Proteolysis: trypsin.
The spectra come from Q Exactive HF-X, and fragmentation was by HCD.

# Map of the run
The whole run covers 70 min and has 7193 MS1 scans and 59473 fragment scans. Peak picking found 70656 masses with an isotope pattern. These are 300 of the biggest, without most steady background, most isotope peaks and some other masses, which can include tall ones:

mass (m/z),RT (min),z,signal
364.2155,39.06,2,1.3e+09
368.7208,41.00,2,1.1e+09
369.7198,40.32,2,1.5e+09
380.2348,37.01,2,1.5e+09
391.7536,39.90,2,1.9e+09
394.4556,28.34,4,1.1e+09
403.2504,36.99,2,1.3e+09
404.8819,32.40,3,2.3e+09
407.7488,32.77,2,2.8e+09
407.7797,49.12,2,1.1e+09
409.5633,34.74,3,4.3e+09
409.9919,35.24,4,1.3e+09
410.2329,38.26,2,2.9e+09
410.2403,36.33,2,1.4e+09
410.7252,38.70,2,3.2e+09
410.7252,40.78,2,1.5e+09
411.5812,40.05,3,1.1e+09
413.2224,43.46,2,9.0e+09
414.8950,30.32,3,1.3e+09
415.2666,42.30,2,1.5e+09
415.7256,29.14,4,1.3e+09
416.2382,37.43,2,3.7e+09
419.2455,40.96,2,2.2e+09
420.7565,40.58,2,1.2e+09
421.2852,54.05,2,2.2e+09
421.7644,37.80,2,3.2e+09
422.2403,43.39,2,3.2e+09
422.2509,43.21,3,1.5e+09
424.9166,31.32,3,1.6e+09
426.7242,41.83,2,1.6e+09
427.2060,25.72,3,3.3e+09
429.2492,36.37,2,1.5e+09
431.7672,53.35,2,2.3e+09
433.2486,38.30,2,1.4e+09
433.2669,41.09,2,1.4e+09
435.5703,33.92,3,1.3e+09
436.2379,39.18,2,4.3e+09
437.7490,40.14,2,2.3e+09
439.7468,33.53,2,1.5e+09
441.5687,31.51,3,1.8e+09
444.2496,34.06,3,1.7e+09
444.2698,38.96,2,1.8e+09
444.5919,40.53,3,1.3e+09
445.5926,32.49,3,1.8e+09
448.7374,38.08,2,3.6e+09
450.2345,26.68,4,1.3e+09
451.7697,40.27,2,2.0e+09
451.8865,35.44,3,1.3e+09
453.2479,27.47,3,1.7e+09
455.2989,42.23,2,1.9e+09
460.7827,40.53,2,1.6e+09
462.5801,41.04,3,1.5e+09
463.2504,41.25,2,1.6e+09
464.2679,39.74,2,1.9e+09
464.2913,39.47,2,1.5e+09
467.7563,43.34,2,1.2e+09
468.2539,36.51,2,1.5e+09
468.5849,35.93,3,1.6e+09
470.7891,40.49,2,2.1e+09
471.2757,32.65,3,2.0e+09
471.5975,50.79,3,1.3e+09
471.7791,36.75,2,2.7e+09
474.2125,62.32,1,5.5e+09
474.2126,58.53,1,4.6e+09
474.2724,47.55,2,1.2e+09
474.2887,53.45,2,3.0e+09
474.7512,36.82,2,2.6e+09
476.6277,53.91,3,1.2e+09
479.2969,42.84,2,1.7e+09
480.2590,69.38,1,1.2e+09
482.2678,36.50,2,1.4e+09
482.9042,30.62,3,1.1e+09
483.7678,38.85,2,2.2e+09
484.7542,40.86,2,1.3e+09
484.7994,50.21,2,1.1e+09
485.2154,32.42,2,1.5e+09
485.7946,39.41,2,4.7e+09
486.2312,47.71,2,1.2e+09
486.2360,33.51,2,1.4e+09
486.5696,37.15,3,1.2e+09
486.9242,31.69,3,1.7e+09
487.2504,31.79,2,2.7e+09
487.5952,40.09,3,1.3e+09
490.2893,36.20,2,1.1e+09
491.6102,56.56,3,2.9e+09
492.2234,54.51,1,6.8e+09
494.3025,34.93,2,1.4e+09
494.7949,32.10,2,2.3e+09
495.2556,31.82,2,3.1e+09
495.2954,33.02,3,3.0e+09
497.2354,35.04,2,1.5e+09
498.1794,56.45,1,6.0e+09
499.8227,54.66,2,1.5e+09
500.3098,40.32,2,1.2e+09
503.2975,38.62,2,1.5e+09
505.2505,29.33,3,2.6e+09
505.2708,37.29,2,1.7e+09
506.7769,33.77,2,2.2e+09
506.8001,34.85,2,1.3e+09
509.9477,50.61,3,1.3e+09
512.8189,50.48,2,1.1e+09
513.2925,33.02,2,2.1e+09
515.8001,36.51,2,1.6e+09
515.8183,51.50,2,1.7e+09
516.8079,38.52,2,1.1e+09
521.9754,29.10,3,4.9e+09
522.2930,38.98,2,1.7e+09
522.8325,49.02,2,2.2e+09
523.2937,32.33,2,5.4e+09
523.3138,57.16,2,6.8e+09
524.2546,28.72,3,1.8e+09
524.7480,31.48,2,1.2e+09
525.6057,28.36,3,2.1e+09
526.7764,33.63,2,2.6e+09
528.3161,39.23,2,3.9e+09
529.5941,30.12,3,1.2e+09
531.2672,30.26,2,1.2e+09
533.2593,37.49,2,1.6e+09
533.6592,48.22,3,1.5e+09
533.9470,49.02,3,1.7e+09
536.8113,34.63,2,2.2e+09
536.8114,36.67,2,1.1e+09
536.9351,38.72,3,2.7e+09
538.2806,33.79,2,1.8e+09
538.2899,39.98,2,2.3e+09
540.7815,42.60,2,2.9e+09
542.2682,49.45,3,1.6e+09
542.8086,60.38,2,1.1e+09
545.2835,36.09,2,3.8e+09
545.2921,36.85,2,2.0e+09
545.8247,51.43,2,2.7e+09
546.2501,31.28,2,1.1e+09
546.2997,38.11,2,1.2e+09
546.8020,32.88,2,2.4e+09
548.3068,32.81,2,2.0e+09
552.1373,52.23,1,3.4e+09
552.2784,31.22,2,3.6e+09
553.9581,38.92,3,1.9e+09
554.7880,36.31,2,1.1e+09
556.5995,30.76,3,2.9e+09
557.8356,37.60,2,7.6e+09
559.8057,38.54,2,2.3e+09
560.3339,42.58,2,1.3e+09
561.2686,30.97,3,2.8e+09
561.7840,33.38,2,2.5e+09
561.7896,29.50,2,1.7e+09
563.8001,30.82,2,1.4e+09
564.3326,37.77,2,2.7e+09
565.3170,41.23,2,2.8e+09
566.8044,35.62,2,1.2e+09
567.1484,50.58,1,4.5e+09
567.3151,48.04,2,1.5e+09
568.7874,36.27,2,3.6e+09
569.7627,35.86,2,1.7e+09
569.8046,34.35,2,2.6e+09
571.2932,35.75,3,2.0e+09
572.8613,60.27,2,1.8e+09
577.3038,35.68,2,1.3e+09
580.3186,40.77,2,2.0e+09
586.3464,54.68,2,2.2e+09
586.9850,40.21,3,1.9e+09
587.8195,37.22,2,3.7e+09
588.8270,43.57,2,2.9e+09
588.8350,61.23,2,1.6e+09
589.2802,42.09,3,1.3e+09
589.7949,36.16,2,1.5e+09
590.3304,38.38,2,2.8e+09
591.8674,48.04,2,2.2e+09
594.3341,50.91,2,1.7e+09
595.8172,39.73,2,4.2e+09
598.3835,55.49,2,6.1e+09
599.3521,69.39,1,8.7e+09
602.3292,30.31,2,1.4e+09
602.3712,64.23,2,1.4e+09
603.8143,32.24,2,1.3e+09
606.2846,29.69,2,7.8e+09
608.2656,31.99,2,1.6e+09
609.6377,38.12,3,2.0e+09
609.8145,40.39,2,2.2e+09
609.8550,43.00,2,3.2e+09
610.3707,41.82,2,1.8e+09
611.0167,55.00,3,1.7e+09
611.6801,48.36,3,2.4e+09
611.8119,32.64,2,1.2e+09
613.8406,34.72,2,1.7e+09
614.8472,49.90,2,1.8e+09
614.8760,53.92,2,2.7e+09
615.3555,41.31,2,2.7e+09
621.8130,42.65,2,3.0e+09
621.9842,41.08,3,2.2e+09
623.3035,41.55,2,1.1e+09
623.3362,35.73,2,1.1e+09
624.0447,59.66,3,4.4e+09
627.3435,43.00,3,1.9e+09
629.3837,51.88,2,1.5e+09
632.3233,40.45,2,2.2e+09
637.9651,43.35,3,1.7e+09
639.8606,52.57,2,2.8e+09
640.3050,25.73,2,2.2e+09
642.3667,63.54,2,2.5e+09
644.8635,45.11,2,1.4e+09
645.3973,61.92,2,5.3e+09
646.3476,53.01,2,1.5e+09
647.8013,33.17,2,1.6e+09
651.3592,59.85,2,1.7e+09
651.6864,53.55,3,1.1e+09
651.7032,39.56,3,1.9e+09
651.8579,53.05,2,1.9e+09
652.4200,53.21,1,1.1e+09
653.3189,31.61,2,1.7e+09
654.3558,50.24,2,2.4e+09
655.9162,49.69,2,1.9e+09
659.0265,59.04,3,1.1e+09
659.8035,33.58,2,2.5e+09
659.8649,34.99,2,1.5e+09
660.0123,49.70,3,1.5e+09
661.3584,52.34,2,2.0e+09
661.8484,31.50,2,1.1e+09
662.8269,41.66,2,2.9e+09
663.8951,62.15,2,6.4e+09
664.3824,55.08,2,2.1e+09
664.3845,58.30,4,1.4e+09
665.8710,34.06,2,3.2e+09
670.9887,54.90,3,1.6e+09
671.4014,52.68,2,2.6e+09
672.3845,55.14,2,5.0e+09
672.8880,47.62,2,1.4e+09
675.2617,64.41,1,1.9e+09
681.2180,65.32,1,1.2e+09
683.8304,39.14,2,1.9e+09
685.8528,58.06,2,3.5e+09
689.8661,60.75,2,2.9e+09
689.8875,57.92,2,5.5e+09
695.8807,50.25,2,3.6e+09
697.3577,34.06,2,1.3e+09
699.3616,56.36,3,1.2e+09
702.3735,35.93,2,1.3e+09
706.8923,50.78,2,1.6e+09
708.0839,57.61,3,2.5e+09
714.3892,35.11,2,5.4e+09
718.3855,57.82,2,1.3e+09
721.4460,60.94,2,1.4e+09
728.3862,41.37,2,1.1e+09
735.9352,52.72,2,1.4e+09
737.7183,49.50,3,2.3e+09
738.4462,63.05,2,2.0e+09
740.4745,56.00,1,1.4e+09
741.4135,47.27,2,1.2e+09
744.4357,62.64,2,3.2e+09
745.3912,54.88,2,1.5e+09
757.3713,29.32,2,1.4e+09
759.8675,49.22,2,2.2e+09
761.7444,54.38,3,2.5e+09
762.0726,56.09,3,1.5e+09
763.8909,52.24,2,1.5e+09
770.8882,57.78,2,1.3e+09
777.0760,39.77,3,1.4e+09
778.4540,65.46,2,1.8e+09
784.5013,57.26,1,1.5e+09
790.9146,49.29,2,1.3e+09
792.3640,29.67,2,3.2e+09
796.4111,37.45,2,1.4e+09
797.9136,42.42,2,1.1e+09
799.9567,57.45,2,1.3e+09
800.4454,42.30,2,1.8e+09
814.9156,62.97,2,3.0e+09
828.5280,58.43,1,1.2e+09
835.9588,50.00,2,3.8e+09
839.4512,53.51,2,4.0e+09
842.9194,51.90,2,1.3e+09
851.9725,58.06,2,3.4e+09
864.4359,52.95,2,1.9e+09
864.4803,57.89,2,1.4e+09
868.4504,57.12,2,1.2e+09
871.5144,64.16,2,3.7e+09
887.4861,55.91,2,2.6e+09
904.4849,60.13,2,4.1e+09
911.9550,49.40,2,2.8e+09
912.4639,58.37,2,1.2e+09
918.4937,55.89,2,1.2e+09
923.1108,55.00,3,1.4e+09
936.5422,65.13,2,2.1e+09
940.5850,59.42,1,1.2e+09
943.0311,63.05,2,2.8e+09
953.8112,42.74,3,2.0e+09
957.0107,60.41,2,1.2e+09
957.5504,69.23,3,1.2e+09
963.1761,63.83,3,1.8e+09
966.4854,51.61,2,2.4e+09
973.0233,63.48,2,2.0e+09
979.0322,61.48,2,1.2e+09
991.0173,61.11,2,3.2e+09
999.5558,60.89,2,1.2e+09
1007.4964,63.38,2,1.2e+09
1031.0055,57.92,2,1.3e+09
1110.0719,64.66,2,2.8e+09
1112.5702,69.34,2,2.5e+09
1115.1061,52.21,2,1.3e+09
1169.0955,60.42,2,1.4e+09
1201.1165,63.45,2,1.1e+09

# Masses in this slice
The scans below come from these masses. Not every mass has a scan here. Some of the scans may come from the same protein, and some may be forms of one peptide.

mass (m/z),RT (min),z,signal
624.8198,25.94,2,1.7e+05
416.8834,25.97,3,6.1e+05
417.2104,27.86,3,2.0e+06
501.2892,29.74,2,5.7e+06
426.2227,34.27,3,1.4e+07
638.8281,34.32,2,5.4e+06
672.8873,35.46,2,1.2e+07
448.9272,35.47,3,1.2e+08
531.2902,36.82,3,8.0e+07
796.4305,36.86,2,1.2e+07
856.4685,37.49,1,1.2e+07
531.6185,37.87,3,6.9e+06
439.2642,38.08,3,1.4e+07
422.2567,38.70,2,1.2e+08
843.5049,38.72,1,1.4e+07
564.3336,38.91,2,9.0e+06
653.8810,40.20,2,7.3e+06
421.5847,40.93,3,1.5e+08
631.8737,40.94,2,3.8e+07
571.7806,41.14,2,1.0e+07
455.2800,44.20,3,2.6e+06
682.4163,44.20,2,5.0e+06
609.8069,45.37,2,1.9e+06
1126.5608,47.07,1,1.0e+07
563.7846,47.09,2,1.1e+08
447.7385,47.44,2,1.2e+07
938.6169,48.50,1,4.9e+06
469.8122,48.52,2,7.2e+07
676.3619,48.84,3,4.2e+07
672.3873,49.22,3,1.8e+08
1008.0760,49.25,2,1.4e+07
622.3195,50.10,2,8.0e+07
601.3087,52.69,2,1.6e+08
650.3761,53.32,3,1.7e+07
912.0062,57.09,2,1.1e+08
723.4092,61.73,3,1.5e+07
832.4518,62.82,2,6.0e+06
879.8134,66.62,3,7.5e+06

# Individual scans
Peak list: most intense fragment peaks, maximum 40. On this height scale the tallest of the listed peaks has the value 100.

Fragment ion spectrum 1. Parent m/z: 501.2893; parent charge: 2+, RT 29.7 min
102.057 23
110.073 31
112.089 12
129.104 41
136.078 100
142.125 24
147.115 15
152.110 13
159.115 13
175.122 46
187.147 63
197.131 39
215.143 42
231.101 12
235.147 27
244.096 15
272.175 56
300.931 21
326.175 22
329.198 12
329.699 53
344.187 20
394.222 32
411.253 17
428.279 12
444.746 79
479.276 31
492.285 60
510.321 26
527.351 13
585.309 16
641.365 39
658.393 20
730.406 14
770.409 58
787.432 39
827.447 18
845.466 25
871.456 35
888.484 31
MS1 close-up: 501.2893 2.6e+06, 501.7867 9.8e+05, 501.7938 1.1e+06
Peak assignments: 175.122 -> y1; 272.175 -> y2; 428.279 -> y3; 527.351 -> y4; 658.393 -> y5; 329.699 -> y5++; 787.432 -> y6; 394.222 -> y6++; 888.484 -> y7; 444.746 -> y7++; 215.143 -> b2; 344.187 -> b3; 730.406 -> b6; 411.253 -> y3-NH3; 510.321 -> y4-NH3; 641.365 -> y5-NH3; 770.409 -> y6-NH3; 871.456 -> y7-NH3; 197.131 -> b2-H2O; 326.175 -> b3-H2O; 187.147 -> a2; 492.285 -> precursor-H2O++; 231.101 -> internal TE; 102.057 -> Imm-E; 112.089 -> Imm-R-NH3
Possible peptides:
1. LTEMVRPR (firm)
Source protein: Catabolite control protein A (ccpA, A0A4R9CF12)

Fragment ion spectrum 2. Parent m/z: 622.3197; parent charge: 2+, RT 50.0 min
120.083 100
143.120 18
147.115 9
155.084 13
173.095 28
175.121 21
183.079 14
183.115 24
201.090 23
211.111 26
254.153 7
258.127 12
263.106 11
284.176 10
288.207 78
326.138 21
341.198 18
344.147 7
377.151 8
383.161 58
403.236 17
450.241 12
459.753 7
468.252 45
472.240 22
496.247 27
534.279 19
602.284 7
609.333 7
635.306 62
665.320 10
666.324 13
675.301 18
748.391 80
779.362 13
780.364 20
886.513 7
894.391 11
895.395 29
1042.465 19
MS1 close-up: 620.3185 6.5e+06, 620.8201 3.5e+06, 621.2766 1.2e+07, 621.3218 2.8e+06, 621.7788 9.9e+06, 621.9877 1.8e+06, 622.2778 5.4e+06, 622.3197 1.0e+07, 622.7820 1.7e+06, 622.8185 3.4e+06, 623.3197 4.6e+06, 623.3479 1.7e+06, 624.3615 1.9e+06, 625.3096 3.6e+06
Peak assignments: 147.115 -> y1; 284.176 -> y2; 341.198 -> y3; 472.240 -> y4; 635.306 -> y5; 748.391 -> y6; 459.753 -> y8++; 211.111 -> b2; 326.138 -> b3; 383.161 -> b4; 496.247 -> b5; 609.333 -> b6; 183.115 -> a2; 468.252 -> a5
Possible peptides:
1. [Gln->pyro-Glu]-QVDGIIYMGHK (firm)
Source protein: Catabolite control protein A (ccpA, A0A4R9CF12)
Probable second peptide in the scan: EAFDNMMDIR, 2+, precursor 621.28. Ions: 175.121 -> y1; 201.090 -> b2; 288.207 -> y2; 403.236 -> y3; 534.279 -> y4; 665.320 -> y5; 779.362 -> y6; 894.391 -> y7

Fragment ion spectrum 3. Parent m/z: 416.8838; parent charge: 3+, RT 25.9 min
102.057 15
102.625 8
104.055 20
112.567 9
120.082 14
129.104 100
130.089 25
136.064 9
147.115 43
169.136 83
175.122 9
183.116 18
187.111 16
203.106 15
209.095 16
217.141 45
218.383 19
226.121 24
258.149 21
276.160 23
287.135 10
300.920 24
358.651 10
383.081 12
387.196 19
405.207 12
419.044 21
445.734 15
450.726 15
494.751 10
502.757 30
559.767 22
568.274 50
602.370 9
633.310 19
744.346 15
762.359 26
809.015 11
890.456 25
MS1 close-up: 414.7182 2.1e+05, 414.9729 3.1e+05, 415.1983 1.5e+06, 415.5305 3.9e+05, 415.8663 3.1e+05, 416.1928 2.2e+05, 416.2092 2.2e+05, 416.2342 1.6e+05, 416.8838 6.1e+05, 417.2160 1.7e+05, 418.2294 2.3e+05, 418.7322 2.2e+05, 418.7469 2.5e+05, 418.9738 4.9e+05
Peak assignments: 147.115 -> y1; 276.160 -> y2; 405.207 -> y3; 203.106 -> y3++; 633.310 -> y5; 762.359 -> y6; 890.456 -> y7; 445.734 -> y7++; 502.757 -> y8++; 568.274 -> y9++; 129.104 -> y1-H2O; 130.089 -> y1-NH3; 258.149 -> y2-H2O; 387.196 -> y3-H2O; 744.346 -> y6-H2O; 559.767 -> y9-NH3++; 217.141 -> a2; 102.057 -> Imm-E; 104.055 -> Imm-M
Possible peptides:
1. LMNKEEVEEK (firm)
Source protein: Catabolite control protein A (ccpA, A0A4R9CF12)

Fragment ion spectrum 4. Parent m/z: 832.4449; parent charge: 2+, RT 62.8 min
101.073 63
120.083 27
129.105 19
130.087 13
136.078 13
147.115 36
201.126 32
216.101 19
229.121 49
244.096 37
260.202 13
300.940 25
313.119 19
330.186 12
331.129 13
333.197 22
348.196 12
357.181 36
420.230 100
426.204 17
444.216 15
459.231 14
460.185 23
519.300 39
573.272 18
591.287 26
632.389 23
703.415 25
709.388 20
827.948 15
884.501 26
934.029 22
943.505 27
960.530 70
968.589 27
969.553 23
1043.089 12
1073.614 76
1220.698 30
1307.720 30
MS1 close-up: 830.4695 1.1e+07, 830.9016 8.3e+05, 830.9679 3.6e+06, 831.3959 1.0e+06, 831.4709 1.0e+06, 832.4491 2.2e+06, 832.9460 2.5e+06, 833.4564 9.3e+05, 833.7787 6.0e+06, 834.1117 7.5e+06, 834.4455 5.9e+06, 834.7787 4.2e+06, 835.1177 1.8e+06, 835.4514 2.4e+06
Peak assignments: 147.115 -> y1; 333.197 -> y2; 420.230 -> y3; 519.300 -> y4; 632.389 -> y5; 960.530 -> y8; 1073.614 -> y9; 1307.720 -> y11; 229.121 -> b2; 357.181 -> b3; 444.216 -> b4; 591.287 -> b5; 129.105 -> y1-H2O; 130.087 -> y1-NH3; 943.505 -> y8-NH3; 709.388 -> y12-H2O++; 426.204 -> b4-H2O; 573.272 -> b5-H2O; 201.126 -> a2; 216.101 -> internal QS; 244.096 -> internal DQ; 313.119 -> internal DQS-H2O; 330.186 -> internal SFI-H2O; 331.129 -> internal DQS; 348.196 -> internal SFI; 101.073 -> Imm-Q; 120.083 -> Imm-F
Possible peptides:
1. IDQSFIQEALVSWK (good)
Source protein: EAL domain-containing protein (CKN69_05685, A0A7Z8CYS3)

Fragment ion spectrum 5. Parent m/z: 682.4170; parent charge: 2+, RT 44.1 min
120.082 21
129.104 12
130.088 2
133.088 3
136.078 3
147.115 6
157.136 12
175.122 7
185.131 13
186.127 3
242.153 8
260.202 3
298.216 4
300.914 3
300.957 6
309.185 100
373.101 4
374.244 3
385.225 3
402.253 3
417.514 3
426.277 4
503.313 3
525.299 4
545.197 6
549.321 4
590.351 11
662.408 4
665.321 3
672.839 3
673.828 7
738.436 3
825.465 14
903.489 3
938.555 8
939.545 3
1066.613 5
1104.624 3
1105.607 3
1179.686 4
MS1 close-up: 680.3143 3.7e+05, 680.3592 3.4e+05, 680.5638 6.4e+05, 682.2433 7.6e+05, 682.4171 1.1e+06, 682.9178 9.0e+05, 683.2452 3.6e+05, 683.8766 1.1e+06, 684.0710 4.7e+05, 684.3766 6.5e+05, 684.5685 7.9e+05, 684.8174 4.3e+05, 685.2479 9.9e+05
Peak assignments: 147.115 -> y1; 260.202 -> y2; 374.244 -> y3; 738.436 -> y6; 825.465 -> y7; 938.555 -> y8; 1066.613 -> y9; 1179.686 -> y10; 590.351 -> y10++; 185.131 -> b2; 298.216 -> b3; 426.277 -> b4; 1104.624 -> b10; 129.104 -> y1-H2O; 130.088 -> y1-NH3; 525.299 -> y9-NH3++; 157.136 -> a2
Possible peptides:
1. AIIQLSHNLNIK (firm)
Source protein: EAL domain-containing protein (CKN69_05685, A0A7Z8CYS3)

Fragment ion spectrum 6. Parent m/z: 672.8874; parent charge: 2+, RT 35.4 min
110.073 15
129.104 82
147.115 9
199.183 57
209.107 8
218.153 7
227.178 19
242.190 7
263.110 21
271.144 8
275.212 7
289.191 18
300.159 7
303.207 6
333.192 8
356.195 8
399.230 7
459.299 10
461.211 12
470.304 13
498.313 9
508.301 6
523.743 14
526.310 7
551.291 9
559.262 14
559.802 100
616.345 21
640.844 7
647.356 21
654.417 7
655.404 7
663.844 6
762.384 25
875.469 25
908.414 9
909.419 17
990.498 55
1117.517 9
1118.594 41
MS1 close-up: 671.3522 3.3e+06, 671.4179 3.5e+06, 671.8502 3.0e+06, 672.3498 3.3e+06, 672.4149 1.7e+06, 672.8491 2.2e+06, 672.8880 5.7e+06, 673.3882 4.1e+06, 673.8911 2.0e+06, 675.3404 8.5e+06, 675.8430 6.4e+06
Peak assignments: 333.192 -> y3; 647.356 -> y6; 762.384 -> y7; 875.469 -> y8; 990.498 -> y9; 1118.594 -> y10; 559.802 -> y10++; 616.345 -> y11++; 227.178 -> b2; 470.304 -> b4; 551.291 -> y10-NH3++; 199.183 -> a2; 242.190 -> internal IK
Possible peptides:
1. IIKDLDTNVTGR (firm)
Source protein: Hypoxanthine phosphoribosyltransferase (hpt, A0A2R8A3C1)

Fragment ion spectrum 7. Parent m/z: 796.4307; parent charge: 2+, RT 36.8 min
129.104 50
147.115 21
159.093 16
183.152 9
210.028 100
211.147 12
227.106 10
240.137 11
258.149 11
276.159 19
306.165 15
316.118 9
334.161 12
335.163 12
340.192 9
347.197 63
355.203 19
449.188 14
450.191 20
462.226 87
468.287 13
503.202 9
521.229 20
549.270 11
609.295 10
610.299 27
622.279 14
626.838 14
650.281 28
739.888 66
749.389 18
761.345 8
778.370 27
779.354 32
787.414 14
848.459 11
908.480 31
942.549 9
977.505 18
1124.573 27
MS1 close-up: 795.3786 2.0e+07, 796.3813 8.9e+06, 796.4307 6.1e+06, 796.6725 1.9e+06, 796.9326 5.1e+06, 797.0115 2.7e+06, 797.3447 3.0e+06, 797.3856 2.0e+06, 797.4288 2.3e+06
Peak assignments: 147.115 -> y1; 549.270 -> y5; 749.389 -> y7; 848.459 -> y8; 977.505 -> y9; 1124.573 -> y10; 626.838 -> y11++; 739.888 -> y13++; 211.147 -> b2; 340.192 -> b3; 468.287 -> b4; 942.549 -> b8; 129.104 -> y1-H2O; 183.152 -> a2; 355.203 -> internal PEK
Possible peptides:
1. IPEKFEVVTSNNSK (firm)
Source protein: Catabolite control protein A (ccpA, A0A4R9CF12)

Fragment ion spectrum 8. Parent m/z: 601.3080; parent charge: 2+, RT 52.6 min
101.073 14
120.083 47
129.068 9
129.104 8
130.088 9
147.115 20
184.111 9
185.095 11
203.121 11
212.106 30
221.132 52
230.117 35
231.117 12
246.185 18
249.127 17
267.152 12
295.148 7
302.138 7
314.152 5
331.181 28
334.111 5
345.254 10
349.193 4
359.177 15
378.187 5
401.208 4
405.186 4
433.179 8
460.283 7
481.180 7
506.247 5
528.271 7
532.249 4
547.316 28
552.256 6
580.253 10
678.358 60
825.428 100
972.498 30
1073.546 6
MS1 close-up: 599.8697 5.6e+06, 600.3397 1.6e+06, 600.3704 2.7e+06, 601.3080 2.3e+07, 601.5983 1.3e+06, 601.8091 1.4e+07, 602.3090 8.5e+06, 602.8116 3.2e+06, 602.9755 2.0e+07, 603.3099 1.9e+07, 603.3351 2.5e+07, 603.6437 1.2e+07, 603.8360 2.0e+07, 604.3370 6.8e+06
Peak assignments: 147.115 -> y1; 246.185 -> y2; 345.254 -> y3; 460.283 -> y4; 547.316 -> y5; 678.358 -> y6; 825.428 -> y7; 972.498 -> y8; 1073.546 -> y9; 129.068 -> b2; 230.117 -> b3; 129.104 -> y1-H2O; 130.088 -> y1-NH3; 528.271 -> y9-H2O++; 212.106 -> b3-H2O; 359.177 -> b4-H2O; 506.247 -> b5-H2O; 101.073 -> a2; 221.132 -> internal TF-CO; 231.117 -> internal TF-H2O; 249.127 -> internal TF; 267.152 -> internal FF-CO; 295.148 -> internal FF; 302.138 -> internal SDV; 334.111 -> internal MSD; 401.208 -> internal SDVV; 433.179 -> internal MSDV; 481.180 -> internal FMSD; 120.083 -> Imm-F
Possible peptides:
1. GATFFMSDVVK (firm)
Source protein: Hypoxanthine phosphoribosyltransferase (hpt, A0A2R8A3C1)

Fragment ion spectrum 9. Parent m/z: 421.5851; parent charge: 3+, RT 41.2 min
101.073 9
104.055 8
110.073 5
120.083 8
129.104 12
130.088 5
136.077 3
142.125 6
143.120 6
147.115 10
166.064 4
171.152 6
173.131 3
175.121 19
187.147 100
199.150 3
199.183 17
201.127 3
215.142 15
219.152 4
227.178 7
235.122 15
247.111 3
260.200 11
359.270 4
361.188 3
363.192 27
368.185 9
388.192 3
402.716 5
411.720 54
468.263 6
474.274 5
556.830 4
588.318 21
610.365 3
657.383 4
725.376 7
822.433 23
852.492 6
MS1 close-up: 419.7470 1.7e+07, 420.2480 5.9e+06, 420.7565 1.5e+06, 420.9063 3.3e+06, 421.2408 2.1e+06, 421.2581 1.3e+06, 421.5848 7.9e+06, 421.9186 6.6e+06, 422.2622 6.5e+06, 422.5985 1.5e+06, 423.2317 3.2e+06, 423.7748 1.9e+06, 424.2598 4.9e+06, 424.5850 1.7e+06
Peak assignments: 175.121 -> y1; 361.188 -> y3; 474.274 -> y4; 588.318 -> y5; 725.376 -> y6; 363.192 -> y6++; 822.433 -> y7; 411.720 -> y7++; 468.263 -> y8++; 215.142 -> b2; 402.716 -> y7-H2O++; 187.147 -> a2; 199.183 -> internal II-CO; 227.178 -> internal II; 235.122 -> internal PH; 110.073 -> Imm-H
Possible peptides:
1. TIILPHNIADR (firm)
Source protein: Catabolite control protein A (ccpA, A0A4R9CF12)

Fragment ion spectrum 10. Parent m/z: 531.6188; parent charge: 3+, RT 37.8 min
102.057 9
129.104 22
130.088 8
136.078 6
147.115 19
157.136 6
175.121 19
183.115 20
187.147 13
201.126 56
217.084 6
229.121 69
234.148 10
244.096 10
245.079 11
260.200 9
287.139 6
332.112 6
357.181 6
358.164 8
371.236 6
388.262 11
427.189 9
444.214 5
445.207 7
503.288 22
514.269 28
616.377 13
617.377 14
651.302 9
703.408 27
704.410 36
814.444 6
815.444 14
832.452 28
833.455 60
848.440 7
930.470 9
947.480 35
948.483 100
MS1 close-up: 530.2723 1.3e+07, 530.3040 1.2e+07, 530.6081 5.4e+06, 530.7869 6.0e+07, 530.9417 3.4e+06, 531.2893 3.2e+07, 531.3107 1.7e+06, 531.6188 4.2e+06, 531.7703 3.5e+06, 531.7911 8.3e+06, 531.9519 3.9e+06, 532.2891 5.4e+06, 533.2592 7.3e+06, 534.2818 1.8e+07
Peak assignments: 147.115 -> y1; 260.200 -> y2; 503.288 -> y4; 616.377 -> y5; 130.088 -> y1-NH3; 183.115 -> b2-NH3
Possible peptides:
1. KAMNHFFTLENLK (speculative)
2. IPEKFEVVTSNN[Deamidated]SK (speculative)
3. IPEKFEVVTSN[Deamidated]NSK (speculative)

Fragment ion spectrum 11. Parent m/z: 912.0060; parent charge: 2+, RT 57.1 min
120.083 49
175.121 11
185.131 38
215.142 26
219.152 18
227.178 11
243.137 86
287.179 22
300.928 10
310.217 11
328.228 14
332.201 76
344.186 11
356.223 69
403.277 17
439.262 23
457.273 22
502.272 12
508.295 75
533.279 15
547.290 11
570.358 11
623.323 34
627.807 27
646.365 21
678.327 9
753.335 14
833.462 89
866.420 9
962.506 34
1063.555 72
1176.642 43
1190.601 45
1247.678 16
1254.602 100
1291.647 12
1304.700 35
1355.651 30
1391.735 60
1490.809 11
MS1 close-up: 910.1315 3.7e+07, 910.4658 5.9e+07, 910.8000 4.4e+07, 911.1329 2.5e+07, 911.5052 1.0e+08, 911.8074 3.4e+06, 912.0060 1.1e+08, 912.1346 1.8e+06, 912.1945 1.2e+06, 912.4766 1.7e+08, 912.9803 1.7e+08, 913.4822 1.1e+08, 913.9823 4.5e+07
Peak assignments: 175.121 -> y1; 508.295 -> y4; 623.323 -> y5; 833.462 -> y7; 962.506 -> y8; 1063.555 -> y9; 1176.642 -> y10; 1247.678 -> y11; 1304.700 -> y12; 1391.735 -> y13; 1490.809 -> y14; 185.131 -> b2; 332.201 -> b3; 646.365 -> b7; 215.142 -> internal LT; 344.186 -> internal LTE; 120.083 -> Imm-F
Possible peptides:
1. IAFVSGALTEPIN[Deamidated]GIYR via the M+1 peak (speculative)
Source protein: Catabolite control protein A (ccpA, A0A4R9CF12), if the peptide is right

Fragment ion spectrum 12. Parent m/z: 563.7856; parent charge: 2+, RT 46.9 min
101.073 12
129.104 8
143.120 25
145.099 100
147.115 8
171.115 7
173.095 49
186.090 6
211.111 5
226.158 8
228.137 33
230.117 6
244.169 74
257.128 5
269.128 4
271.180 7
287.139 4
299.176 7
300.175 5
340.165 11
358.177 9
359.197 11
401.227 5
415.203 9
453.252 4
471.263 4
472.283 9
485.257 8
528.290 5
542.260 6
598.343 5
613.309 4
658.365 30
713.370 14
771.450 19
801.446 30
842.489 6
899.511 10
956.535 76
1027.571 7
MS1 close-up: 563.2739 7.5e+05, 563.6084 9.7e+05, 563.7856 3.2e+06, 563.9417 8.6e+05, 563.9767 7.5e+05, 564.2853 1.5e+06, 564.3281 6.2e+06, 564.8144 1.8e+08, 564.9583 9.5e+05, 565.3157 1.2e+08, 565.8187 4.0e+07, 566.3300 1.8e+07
Peak assignments: 147.115 -> y1; 542.260 -> y4; 613.309 -> y5; 171.115 -> b2; 143.120 -> a2
Possible peptides:
1. GIDDIATMYK (good)
Source protein: Catabolite control protein A (ccpA, A0A4R9CF12)

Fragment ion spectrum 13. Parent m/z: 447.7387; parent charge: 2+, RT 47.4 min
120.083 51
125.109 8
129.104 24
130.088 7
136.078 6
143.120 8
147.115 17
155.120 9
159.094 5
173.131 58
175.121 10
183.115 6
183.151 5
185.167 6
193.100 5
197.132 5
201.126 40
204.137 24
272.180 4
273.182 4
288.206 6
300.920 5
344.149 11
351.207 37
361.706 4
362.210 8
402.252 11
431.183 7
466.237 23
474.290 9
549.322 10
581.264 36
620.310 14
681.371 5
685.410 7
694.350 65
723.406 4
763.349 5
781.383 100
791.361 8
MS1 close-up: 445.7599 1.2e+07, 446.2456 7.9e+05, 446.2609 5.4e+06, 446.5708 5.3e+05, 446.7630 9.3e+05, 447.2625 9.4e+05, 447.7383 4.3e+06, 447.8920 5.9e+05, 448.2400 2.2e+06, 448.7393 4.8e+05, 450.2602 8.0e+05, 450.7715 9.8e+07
Peak assignments: 147.115 -> y1; 204.137 -> y2; 351.207 -> y3; 466.237 -> y4; 581.264 -> y5; 694.350 -> y6; 781.383 -> y7; 201.126 -> b2; 129.104 -> y1-H2O; 130.088 -> y1-NH3; 183.115 -> b2-H2O; 173.131 -> a2; 344.149 -> internal LDD; 431.183 -> internal SLDD; 120.083 -> Imm-F
Possible peptides:
1. LSLDDFGK (firm)
Source protein: EAL domain-containing protein (CKN69_05685, A0A7Z8CYS3)

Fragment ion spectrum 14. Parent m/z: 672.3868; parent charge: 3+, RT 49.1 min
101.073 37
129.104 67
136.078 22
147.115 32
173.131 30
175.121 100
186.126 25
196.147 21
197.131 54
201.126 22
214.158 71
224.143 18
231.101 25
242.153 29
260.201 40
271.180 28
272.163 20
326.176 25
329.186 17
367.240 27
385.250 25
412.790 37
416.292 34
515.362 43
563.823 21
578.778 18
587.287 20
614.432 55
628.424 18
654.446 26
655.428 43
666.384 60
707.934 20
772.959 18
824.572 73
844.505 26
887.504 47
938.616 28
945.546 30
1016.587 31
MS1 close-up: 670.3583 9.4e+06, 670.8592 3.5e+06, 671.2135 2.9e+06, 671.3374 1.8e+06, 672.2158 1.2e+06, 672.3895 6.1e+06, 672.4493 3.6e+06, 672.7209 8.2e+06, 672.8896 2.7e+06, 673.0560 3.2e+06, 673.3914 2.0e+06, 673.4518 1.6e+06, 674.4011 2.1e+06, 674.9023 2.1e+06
Peak assignments: 147.115 -> y1; 260.201 -> y2; 416.292 -> y4; 515.362 -> y5; 614.432 -> y6; 824.572 -> y8; 412.790 -> y8++; 938.616 -> y9; 707.934 -> y13++; 887.504 -> y16++; 242.153 -> b2; 129.104 -> y1-H2O; 224.143 -> b2-H2O; 326.176 -> b3-NH3; 587.287 -> b10-H2O++; 101.073 -> a1; 214.158 -> a2; 666.384 -> precursor-H2O+++; 186.126 -> internal GK; 231.101 -> internal TE; 136.078 -> Imm-Y
Possible peptides:
1. QLTEEYQGKNPLVVGVLK (firm)
Source protein: Hypoxanthine phosphoribosyltransferase (hpt, A0A2R8A3C1)
Probable second peptide in the scan: SLQATGLEVTGIR, 2+, precursor 672.89. Ions: 175.121 -> y1; 201.126 -> b2; 329.186 -> b3; 844.505 -> y8; 945.546 -> y9; 1016.587 -> y10

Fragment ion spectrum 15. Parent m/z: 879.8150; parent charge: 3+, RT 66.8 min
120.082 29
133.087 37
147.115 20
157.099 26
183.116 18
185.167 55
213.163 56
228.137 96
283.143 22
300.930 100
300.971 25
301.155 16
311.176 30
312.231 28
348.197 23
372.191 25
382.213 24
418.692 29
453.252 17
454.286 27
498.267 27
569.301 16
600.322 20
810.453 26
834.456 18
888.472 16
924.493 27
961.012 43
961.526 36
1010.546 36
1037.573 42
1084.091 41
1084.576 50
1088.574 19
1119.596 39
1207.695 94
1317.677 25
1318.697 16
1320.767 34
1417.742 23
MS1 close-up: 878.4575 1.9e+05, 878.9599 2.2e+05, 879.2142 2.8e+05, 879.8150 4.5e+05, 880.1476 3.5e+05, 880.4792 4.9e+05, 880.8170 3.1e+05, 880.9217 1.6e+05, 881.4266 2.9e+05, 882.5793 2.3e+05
Peak assignments: 147.115 -> y1; 454.286 -> y4; 569.301 -> y5; 810.453 -> y8; 924.493 -> y9; 1037.573 -> y10; 1207.695 -> y12; 1320.767 -> y13; 961.012 -> y19++; 1010.546 -> y20++; 1084.091 -> y21++; 1119.596 -> y22++; 157.099 -> b2; 228.137 -> b3; 311.176 -> b4-H2O; 382.213 -> b5-H2O; 453.252 -> b6-H2O; 600.322 -> b7-H2O; 301.155 -> internal GATA; 120.082 -> Imm-F
Possible peptides:
1. VGATAAFVGDDELAIGILNGALDHGIK (firm)
Source protein: Catabolite control protein A (ccpA, A0A4R9CF12)

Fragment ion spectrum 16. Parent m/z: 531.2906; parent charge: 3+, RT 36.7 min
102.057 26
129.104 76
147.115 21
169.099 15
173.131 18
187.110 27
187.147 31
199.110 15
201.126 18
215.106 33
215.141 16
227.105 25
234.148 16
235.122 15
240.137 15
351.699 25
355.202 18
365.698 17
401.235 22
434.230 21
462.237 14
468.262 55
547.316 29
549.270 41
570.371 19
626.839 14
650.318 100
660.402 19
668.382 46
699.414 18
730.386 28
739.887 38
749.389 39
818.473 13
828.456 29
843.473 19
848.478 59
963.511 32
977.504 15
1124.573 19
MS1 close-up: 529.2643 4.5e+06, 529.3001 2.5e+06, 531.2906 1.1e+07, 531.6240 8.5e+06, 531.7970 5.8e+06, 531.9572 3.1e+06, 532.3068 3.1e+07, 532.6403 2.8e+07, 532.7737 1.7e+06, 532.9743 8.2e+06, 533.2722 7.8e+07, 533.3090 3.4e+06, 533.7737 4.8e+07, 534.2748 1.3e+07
Same neutral mass as scan 7, at another charge and at about the same time. Recurring here: that scan's y1, y5, y7, y9, y10, y11++ and y13++.
Peak assignments: 147.115 -> y1; 234.148 -> y2; 462.237 -> y4; 549.270 -> y5; 650.318 -> y6; 749.389 -> y7; 977.504 -> y9; 1124.573 -> y10; 626.839 -> y11++; 739.887 -> y13++; 843.473 -> b7; 129.104 -> y1-H2O; 355.202 -> internal PEK; 730.386 -> internal PEKFEV; 102.057 -> Imm-E
Possible peptides:
1. IPEKFEVVTSNNSK (firm)
Source protein: Catabolite control protein A (ccpA, A0A4R9CF12)
Probable second peptide in the scan: VDSTILGTEK, 2+, precursor 531.79. Ions: 215.106 -> b2; 434.230 -> y4; 547.316 -> y5; 660.402 -> y6; 848.478 -> y8; 963.511 -> y9

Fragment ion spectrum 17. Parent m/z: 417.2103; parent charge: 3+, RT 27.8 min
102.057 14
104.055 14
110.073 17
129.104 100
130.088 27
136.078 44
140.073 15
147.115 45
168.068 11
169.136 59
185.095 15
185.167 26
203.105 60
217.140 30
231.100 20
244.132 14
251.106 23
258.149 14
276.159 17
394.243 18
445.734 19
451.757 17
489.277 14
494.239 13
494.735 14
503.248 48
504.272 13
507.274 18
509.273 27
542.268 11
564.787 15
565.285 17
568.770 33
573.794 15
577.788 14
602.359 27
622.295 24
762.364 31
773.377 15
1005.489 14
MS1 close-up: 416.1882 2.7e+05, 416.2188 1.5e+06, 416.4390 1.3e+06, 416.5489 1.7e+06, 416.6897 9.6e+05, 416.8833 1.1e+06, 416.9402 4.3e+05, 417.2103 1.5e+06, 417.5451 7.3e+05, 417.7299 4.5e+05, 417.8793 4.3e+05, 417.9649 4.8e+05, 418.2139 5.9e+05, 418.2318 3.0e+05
Compared with scan 3, the neutral mass is about 0.98 Da heavier. Shared peaks include scan 3's y1, y2, y3++, y6 and y7++. Shifted by that mass, divided by the ion's charge: scan 3's y8++ to 503.248, y9++ to 568.770.
Peak assignments: 147.115 -> y1; 276.159 -> y2; 203.105 -> y3++; 504.272 -> y4; 762.364 -> y6; 445.734 -> y7++; 1005.489 -> y8; 503.248 -> y8++; 568.770 -> y9++; 129.104 -> y1-H2O; 130.088 -> y1-NH3; 258.149 -> y2-H2O; 494.239 -> y8-H2O++; 494.735 -> y8-NH3++; 217.140 -> a2; 244.132 -> internal N[Deamidated]K; 102.057 -> Imm-E; 104.055 -> Imm-M
Possible peptides:
1. LMN[Deamidated]KEEVEEK (firm)
Source protein: Catabolite control protein A (ccpA, A0A4R9CF12)

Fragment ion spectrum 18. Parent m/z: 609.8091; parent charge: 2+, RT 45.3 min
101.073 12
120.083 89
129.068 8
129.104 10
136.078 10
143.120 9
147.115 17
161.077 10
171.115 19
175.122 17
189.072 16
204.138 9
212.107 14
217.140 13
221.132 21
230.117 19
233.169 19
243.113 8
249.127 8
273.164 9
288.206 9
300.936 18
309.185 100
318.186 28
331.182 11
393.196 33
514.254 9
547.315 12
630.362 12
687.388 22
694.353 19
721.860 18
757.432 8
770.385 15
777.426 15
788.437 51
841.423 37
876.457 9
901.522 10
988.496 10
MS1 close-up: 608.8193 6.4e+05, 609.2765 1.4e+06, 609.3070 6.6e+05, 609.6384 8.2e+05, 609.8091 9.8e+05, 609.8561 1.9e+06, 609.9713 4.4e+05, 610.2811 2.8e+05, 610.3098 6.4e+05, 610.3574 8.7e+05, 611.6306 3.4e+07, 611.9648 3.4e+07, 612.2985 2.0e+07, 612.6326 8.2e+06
Peak assignments: 147.115 -> y1; 547.315 -> y5; 694.353 -> y6; 841.423 -> y7; 988.496 -> y8; 129.068 -> b2; 230.117 -> b3; 129.104 -> y1-H2O; 777.426 -> y7-CH4SO; 212.107 -> b3-H2O; 101.073 -> a2; 120.083 -> Imm-F
Possible peptides:
1. GATFFM[Oxidation]SDVVK via the M+1 peak (firm)
Source protein: Hypoxanthine phosphoribosyltransferase (hpt, A0A2R8A3C1)

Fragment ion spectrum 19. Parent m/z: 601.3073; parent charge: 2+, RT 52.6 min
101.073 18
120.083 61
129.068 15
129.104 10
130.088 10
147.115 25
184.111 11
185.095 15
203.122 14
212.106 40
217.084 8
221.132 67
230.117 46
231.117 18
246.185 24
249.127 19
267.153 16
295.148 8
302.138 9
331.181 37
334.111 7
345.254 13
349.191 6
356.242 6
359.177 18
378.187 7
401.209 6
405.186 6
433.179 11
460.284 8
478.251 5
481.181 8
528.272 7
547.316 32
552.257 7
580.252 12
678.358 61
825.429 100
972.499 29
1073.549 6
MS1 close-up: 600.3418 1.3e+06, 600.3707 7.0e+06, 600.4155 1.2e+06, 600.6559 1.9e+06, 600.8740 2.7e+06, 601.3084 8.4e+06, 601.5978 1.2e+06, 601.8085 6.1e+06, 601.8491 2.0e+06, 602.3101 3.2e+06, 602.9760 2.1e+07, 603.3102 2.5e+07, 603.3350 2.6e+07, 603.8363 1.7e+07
Same precursor as scan 8 and at about the same time. Shared peaks include scan 8's y2, y3, y4, y5, y6, y7, y8 and y9.
Peak assignments: 147.115 -> y1; 246.185 -> y2; 345.254 -> y3; 460.284 -> y4; 547.316 -> y5; 678.358 -> y6; 825.429 -> y7; 972.499 -> y8; 1073.549 -> y9; 129.068 -> b2; 230.117 -> b3; 129.104 -> y1-H2O; 130.088 -> y1-NH3; 528.272 -> y9-H2O++; 212.106 -> b3-H2O; 359.177 -> b4-H2O; 101.073 -> a2; 221.132 -> internal TF-CO; 231.117 -> internal TF-H2O; 249.127 -> internal TF; 267.153 -> internal FF-CO; 295.148 -> internal FF; 302.138 -> internal SDV; 334.111 -> internal MSD; 401.209 -> internal SDVV; 433.179 -> internal MSDV; 481.181 -> internal FMSD; 120.083 -> Imm-F
Possible peptides:
1. GATFFMSDVVK (firm)
Source protein: Hypoxanthine phosphoribosyltransferase (hpt, A0A2R8A3C1)

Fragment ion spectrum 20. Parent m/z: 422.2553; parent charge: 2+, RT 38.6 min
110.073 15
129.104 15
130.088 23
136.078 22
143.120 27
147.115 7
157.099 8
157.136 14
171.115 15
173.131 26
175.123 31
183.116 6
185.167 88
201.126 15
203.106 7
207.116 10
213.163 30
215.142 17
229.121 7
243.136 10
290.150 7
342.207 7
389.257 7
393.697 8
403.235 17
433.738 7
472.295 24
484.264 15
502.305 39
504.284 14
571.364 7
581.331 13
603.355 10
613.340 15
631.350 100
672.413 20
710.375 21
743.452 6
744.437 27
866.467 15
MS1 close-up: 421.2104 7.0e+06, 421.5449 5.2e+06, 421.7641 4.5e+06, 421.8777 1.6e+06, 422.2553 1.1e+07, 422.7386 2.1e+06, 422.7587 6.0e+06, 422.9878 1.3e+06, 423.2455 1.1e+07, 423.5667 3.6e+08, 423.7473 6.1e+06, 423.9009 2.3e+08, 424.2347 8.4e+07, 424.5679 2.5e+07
Peak assignments: 175.123 -> y1; 290.150 -> y2; 403.235 -> y3; 502.305 -> y4; 631.350 -> y5; 744.437 -> y6; 213.163 -> b2; 342.207 -> b3; 613.340 -> y5-H2O; 185.167 -> a2; 201.126 -> internal EV-CO; 215.142 -> internal LE-CO; 229.121 -> internal EV; 243.136 -> internal LE
Possible peptides:
1. VLEVIDR (good)
Source protein: Catabolite control protein A (ccpA, A0A4R9CF12)
Probable second peptide in the scan: VATVSLPR, 2+, precursor 421.76. Ions: 171.115 -> b2; 472.295 -> y4; 571.364 -> y5; 672.413 -> y6; 743.452 -> y7

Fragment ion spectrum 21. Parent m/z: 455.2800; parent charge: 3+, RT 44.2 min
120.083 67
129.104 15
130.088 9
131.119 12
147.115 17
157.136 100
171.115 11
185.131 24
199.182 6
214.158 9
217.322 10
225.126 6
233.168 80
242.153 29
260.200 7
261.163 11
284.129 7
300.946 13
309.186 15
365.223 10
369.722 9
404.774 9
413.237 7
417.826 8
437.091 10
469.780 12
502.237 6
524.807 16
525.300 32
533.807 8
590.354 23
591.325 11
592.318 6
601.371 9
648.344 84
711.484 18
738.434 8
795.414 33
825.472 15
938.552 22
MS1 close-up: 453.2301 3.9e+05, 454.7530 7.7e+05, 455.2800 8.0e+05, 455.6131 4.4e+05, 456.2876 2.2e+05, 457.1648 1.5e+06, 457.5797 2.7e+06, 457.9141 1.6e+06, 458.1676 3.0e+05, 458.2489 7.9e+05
The same neutral mass as scan 5, at another charge and at about the same time. Shared peaks include that scan's b2, y1, y2, y6, y7, y8 and y10++.
Peak assignments: 147.115 -> y1; 260.200 -> y2; 601.371 -> y5; 738.434 -> y6; 369.722 -> y6++; 825.472 -> y7; 413.237 -> y7++; 938.552 -> y8; 469.780 -> y8++; 533.807 -> y9++; 590.354 -> y10++; 185.131 -> b2; 129.104 -> y1-H2O; 130.088 -> y1-NH3; 524.807 -> y9-H2O++; 525.300 -> y9-NH3++; 157.136 -> a2
Possible peptides:
1. AIIQLSHNLNIK (firm)
Source protein: EAL domain-containing protein (CKN69_05685, A0A7Z8CYS3)

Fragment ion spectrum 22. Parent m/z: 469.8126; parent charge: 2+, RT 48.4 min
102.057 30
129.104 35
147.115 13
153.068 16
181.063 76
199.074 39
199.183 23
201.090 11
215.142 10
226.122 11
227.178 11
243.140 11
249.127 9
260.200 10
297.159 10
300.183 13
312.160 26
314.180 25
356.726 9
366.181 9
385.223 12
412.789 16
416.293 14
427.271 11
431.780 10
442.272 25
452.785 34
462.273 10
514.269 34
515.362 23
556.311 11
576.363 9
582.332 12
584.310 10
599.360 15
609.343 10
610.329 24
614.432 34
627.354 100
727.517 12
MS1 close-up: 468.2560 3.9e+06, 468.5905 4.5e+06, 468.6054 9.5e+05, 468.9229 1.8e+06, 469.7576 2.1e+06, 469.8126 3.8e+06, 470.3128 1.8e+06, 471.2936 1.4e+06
Relative to scan 14, the neutral mass is about 1076.53 Da lighter. Shared peaks include that scan's y1, y2, y4, y5, y6 and y8++.
Peak assignments: 147.115 -> y1; 260.200 -> y2; 416.293 -> y4; 515.362 -> y5; 614.432 -> y6; 727.517 -> y7; 412.789 -> y8++; 129.104 -> y1-H2O
Possible peptides:
1. NPLVVGVLK (good)
Source protein: Hypoxanthine phosphoribosyltransferase (hpt, A0A2R8A3C1)

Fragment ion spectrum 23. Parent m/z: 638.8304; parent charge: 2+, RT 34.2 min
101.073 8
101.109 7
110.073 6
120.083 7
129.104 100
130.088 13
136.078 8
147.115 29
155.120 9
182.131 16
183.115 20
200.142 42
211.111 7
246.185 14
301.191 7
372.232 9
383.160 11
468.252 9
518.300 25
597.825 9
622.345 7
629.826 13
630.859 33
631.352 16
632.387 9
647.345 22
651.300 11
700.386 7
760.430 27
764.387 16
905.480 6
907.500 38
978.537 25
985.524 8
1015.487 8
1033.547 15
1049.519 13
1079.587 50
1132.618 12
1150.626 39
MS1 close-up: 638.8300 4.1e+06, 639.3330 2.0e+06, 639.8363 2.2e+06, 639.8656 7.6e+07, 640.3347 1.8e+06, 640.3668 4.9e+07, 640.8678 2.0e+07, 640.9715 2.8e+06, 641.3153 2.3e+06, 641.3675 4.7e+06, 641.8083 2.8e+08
Peak assignments: 147.115 -> y1; 651.300 -> y5; 764.387 -> y6; 1049.519 -> y9; 130.088 -> y1-NH3; 211.111 -> b2-NH3; 383.160 -> b4-NH3; 101.073 -> a1; 200.142 -> a2; 629.826 -> precursor-H2O++; 110.073 -> Imm-H; 136.078 -> Imm-Y
Possible peptides:
1. QVDGIIYM[Oxidation]GHK (good)
Source protein: Catabolite control protein A (ccpA, A0A4R9CF12)

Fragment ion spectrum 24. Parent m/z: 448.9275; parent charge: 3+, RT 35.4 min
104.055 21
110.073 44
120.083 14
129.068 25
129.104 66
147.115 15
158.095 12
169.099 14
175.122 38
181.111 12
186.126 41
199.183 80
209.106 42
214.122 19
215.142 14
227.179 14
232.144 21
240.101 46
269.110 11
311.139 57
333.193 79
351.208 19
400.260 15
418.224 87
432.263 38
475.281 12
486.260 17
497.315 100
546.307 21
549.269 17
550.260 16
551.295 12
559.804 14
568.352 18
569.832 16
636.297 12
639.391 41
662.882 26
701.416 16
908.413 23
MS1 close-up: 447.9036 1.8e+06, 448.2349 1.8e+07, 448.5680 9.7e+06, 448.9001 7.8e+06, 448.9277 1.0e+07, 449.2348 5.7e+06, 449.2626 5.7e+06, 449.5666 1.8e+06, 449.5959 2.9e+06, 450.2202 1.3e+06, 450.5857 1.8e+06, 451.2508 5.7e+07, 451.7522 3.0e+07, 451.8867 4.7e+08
The same neutral mass as scan 6, at another charge and at about the same time. Shared peaks include that scan's b2, y3 and y10++.
Peak assignments: 175.122 -> y1; 232.144 -> y2; 333.193 -> y3; 432.263 -> y4; 546.307 -> y5; 559.804 -> y10++; 227.179 -> b2; 158.095 -> y1-NH3; 199.183 -> a2
Possible peptides:
1. IIKDLDTNVTGR (firm)
Source protein: Hypoxanthine phosphoribosyltransferase (hpt, A0A2R8A3C1)
Probable second peptide in the scan: LIAHSANSMGWR, 3+, precursor 448.24. Ions: 418.224 -> y3; 549.269 -> y4; 636.297 -> y5; 908.413 -> y8

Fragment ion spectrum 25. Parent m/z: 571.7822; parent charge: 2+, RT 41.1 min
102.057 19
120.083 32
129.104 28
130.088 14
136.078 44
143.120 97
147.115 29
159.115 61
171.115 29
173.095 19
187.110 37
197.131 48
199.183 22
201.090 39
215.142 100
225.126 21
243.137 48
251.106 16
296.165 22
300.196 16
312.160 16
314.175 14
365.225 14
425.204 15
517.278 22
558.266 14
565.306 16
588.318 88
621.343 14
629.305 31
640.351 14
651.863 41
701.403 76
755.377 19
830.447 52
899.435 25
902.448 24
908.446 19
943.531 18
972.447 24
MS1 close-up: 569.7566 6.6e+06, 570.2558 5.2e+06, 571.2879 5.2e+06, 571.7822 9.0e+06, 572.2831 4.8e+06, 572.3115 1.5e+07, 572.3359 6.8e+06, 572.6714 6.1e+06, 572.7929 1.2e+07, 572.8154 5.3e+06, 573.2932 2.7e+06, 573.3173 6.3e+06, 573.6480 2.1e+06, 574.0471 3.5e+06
Against scan 12, this peptide measures about 15.99 Da heavier. Recurring here: scan 12's b2 and y1. Shifted by that mass: scan 12's y4 to 558.266, y5 to 629.305.
Peak assignments: 147.115 -> y1; 558.266 -> y4; 629.305 -> y5; 972.447 -> y8; 171.115 -> b2; 129.104 -> y1-H2O; 130.088 -> y1-NH3; 565.306 -> y5-CH4SO; 908.446 -> y8-CH4SO; 143.120 -> a2; 136.078 -> Imm-Y
Possible peptides:
1. GIDDIATM[Oxidation]YK (good)
Source protein: Catabolite control protein A (ccpA, A0A4R9CF12)
Probable second peptide in the scan: EALEIAENVR, 2+, precursor 572.31. Ions: 201.090 -> b2; 314.175 -> b3; 517.278 -> y4; 588.318 -> y5; 701.403 -> y6; 830.447 -> y7; 943.531 -> y8

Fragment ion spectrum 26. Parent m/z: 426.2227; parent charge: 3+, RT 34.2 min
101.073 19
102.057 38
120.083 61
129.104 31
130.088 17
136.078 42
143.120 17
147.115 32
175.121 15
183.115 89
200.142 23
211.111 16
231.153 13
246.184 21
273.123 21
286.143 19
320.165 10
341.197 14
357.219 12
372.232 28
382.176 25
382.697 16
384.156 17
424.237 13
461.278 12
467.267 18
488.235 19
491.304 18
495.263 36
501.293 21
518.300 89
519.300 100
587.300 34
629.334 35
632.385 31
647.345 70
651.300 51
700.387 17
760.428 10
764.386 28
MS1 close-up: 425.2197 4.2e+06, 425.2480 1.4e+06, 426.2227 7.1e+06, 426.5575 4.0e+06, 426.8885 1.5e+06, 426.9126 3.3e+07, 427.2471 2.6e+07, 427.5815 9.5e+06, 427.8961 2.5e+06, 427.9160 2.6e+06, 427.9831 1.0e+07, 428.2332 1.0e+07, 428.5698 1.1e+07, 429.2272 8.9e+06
Same neutral mass as scan 23, in a different charge state and at about the same time. Recurring here: that scan's y1, y5 and y6.
Peak assignments: 147.115 -> y1; 341.197 -> y3; 488.235 -> y4; 651.300 -> y5; 764.386 -> y6; 382.697 -> y6++; 129.104 -> y1-H2O; 130.088 -> y1-NH3; 424.237 -> y4-CH4SO; 587.300 -> y5-CH4SO; 700.387 -> y6-CH4SO; 211.111 -> b2-NH3; 382.176 -> b4-H2O; 495.263 -> b5-H2O; 101.073 -> a1; 200.142 -> a2; 286.143 -> internal DGI; 136.078 -> Imm-Y
Possible peptides:
1. QVDGIIYM[Oxidation]GHK (firm)
Source protein: Catabolite control protein A (ccpA, A0A4R9CF12)
Probable second peptide in the scan: KATAFLEGSQVK, 3+, precursor 426.91. Ions: 246.184 -> y2; 372.232 -> b4; 461.278 -> y4; 518.300 -> y5; 519.300 -> b5; 632.385 -> b6; 647.345 -> y6; 760.428 -> y7

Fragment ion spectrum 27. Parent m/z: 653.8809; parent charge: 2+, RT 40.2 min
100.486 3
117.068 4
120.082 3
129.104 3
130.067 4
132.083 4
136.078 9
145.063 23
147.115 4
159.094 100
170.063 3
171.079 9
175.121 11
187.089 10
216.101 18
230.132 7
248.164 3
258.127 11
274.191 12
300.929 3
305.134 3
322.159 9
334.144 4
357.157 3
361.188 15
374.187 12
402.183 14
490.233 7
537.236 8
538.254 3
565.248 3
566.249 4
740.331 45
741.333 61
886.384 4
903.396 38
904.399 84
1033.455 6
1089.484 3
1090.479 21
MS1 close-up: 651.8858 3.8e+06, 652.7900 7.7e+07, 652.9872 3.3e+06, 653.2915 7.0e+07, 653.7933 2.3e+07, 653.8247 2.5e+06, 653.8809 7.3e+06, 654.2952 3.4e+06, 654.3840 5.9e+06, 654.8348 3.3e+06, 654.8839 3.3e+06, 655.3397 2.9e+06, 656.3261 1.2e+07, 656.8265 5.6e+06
Peak assignments: 147.115 -> y1; 248.164 -> y2; 120.082 -> Imm-F
Possible peptides:
1. ILFSREELATK (tentative)
Source protein: Hypoxanthine phosphoribosyltransferase (hpt, A0A2R8A3C1), if the peptide is right

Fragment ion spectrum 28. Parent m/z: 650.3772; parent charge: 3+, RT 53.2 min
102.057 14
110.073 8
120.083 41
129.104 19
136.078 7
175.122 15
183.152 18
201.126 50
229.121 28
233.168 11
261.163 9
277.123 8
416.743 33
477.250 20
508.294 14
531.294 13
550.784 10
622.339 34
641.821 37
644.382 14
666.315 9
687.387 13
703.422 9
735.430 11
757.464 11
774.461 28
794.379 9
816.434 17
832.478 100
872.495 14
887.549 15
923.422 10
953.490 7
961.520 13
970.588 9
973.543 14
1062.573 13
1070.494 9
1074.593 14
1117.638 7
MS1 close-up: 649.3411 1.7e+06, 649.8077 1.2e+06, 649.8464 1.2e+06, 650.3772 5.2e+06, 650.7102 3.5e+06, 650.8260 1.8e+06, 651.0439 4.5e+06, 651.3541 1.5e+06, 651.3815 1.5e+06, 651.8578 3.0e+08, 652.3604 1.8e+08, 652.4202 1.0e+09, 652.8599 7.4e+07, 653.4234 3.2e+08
Peak assignments: 175.122 -> y1; 508.294 -> y4; 622.339 -> y5; 735.430 -> y6; 832.478 -> y7; 416.743 -> y7++; 961.520 -> y8; 1062.573 -> y9; 703.422 -> b7; 774.461 -> b8; 887.549 -> b9; 1117.638 -> b11; 970.588 -> b10-H2O; 102.057 -> Imm-E; 120.083 -> Imm-F; 136.078 -> Imm-Y
Possible peptides:
1. KIAFVSGALTEPINGIYR (good)
Source protein: Catabolite control protein A (ccpA, A0A4R9CF12)

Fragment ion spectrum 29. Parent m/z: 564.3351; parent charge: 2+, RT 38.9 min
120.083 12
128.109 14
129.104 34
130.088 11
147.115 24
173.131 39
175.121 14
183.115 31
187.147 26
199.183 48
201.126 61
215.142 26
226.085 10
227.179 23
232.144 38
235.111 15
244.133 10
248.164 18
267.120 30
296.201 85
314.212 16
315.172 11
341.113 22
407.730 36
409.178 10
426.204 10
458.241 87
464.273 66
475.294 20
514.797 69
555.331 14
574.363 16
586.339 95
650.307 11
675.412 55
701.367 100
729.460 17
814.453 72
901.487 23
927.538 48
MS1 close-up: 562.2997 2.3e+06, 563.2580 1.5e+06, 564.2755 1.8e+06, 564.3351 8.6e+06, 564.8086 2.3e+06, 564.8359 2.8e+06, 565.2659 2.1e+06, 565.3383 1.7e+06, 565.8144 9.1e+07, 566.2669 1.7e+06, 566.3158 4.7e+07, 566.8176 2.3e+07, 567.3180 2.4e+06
Peak assignments: 175.121 -> y1; 232.144 -> y2; 458.241 -> y4; 586.339 -> y5; 701.367 -> y6; 814.453 -> y7; 407.730 -> y7++; 927.538 -> y8; 464.273 -> y8++; 514.797 -> y9++; 201.126 -> b2; 314.212 -> b3; 183.115 -> b2-H2O; 296.201 -> b3-H2O; 173.131 -> a2; 555.331 -> precursor-H2O++; 187.147 -> internal TL-CO; 199.183 -> internal LL-CO; 215.142 -> internal TL; 227.179 -> internal LL; 244.133 -> internal DK
Possible peptides:
1. VTLLDKPEGR (firm)
Source protein: Hypoxanthine phosphoribosyltransferase (hpt, A0A2R8A3C1)

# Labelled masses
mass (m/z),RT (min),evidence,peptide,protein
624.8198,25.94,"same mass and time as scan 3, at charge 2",LMNKEEVEEK,ccpA
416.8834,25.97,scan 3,LMNKEEVEEK,ccpA
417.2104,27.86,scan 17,LMN[Deamidated]KEEVEEK,ccpA
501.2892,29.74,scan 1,LTEMVRPR,ccpA
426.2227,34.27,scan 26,QVDGIIYM[Oxidation]GHK,ccpA
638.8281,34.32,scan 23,QVDGIIYM[Oxidation]GHK,ccpA
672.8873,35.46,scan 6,IIKDLDTNVTGR,hpt
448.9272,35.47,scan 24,IIKDLDTNVTGR,hpt
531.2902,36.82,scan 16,IPEKFEVVTSNNSK,ccpA
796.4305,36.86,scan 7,IPEKFEVVTSNNSK,ccpA
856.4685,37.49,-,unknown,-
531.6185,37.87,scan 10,KAMNHFFTLENLK (only a guess),-
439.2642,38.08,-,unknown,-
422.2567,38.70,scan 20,VLEVIDR,ccpA
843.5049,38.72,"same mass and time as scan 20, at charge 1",VLEVIDR,ccpA
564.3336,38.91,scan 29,VTLLDKPEGR,hpt
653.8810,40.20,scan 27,ILFSREELATK (uncertain),"hpt, if the peptide is right"
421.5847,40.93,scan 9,TIILPHNIADR,ccpA
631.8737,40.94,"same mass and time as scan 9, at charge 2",TIILPHNIADR,ccpA
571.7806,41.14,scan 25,GIDDIATM[Oxidation]YK,ccpA
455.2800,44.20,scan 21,AIIQLSHNLNIK,EAL domain-containing protein (A0A7Z8CYS3)
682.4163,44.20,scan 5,AIIQLSHNLNIK,EAL domain-containing protein (A0A7Z8CYS3)
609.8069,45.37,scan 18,GATFFM[Oxidation]SDVVK via the M+1 peak,hpt
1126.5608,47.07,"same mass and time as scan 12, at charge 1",GIDDIATMYK,ccpA
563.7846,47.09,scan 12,GIDDIATMYK,ccpA
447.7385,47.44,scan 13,LSLDDFGK,EAL domain-containing protein (A0A7Z8CYS3)
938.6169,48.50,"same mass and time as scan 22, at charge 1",NPLVVGVLK,hpt
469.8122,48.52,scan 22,NPLVVGVLK,hpt
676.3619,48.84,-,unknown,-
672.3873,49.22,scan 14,QLTEEYQGKNPLVVGVLK,hpt
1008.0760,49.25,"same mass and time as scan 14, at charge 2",QLTEEYQGKNPLVVGVLK,hpt
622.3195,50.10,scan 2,[Gln->pyro-Glu]-QVDGIIYMGHK,ccpA
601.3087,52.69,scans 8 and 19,GATFFMSDVVK,hpt
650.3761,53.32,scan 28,KIAFVSGALTEPINGIYR,ccpA
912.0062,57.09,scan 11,IAFVSGALTEPIN[Deamidated]GIYR via the M+1 peak (only a guess),"ccpA, if the peptide is right"
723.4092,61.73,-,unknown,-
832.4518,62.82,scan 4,IDQSFIQEALVSWK,EAL domain-containing protein (A0A7Z8CYS3)
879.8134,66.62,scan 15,VGATAAFVGDDELAIGILNGALDHGIK,ccpA

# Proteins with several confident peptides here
- Scans 1, 2, 3, 7, 9, 12, 15, 16, 17, 20, 23, 25, 26 and 28: 9 peptides of Catabolite control protein A (ccpA, A0A4R9CF12). These scans cover residues 40-46, 84-93, 119-129, 182-199, 239-287 and 309-329 of its 334 residues. Scan 11 may belong here too.
- Scans 4, 5, 13 and 21: 3 peptides of EAL domain-containing protein (CKN69_05685, A0A7Z8CYS3). These scans cover residues 154-161, 179-192 and 199-210 of its 262 residues.
- Scans 6, 8, 14, 18, 19, 22, 24 and 29: 5 peptides of Hypoxanthine phosphoribosyltransferase (hpt, A0A2R8A3C1). These scans cover residues 25-53, 81-92 and 125-134 of its 180 residues. Scan 27 may belong here too.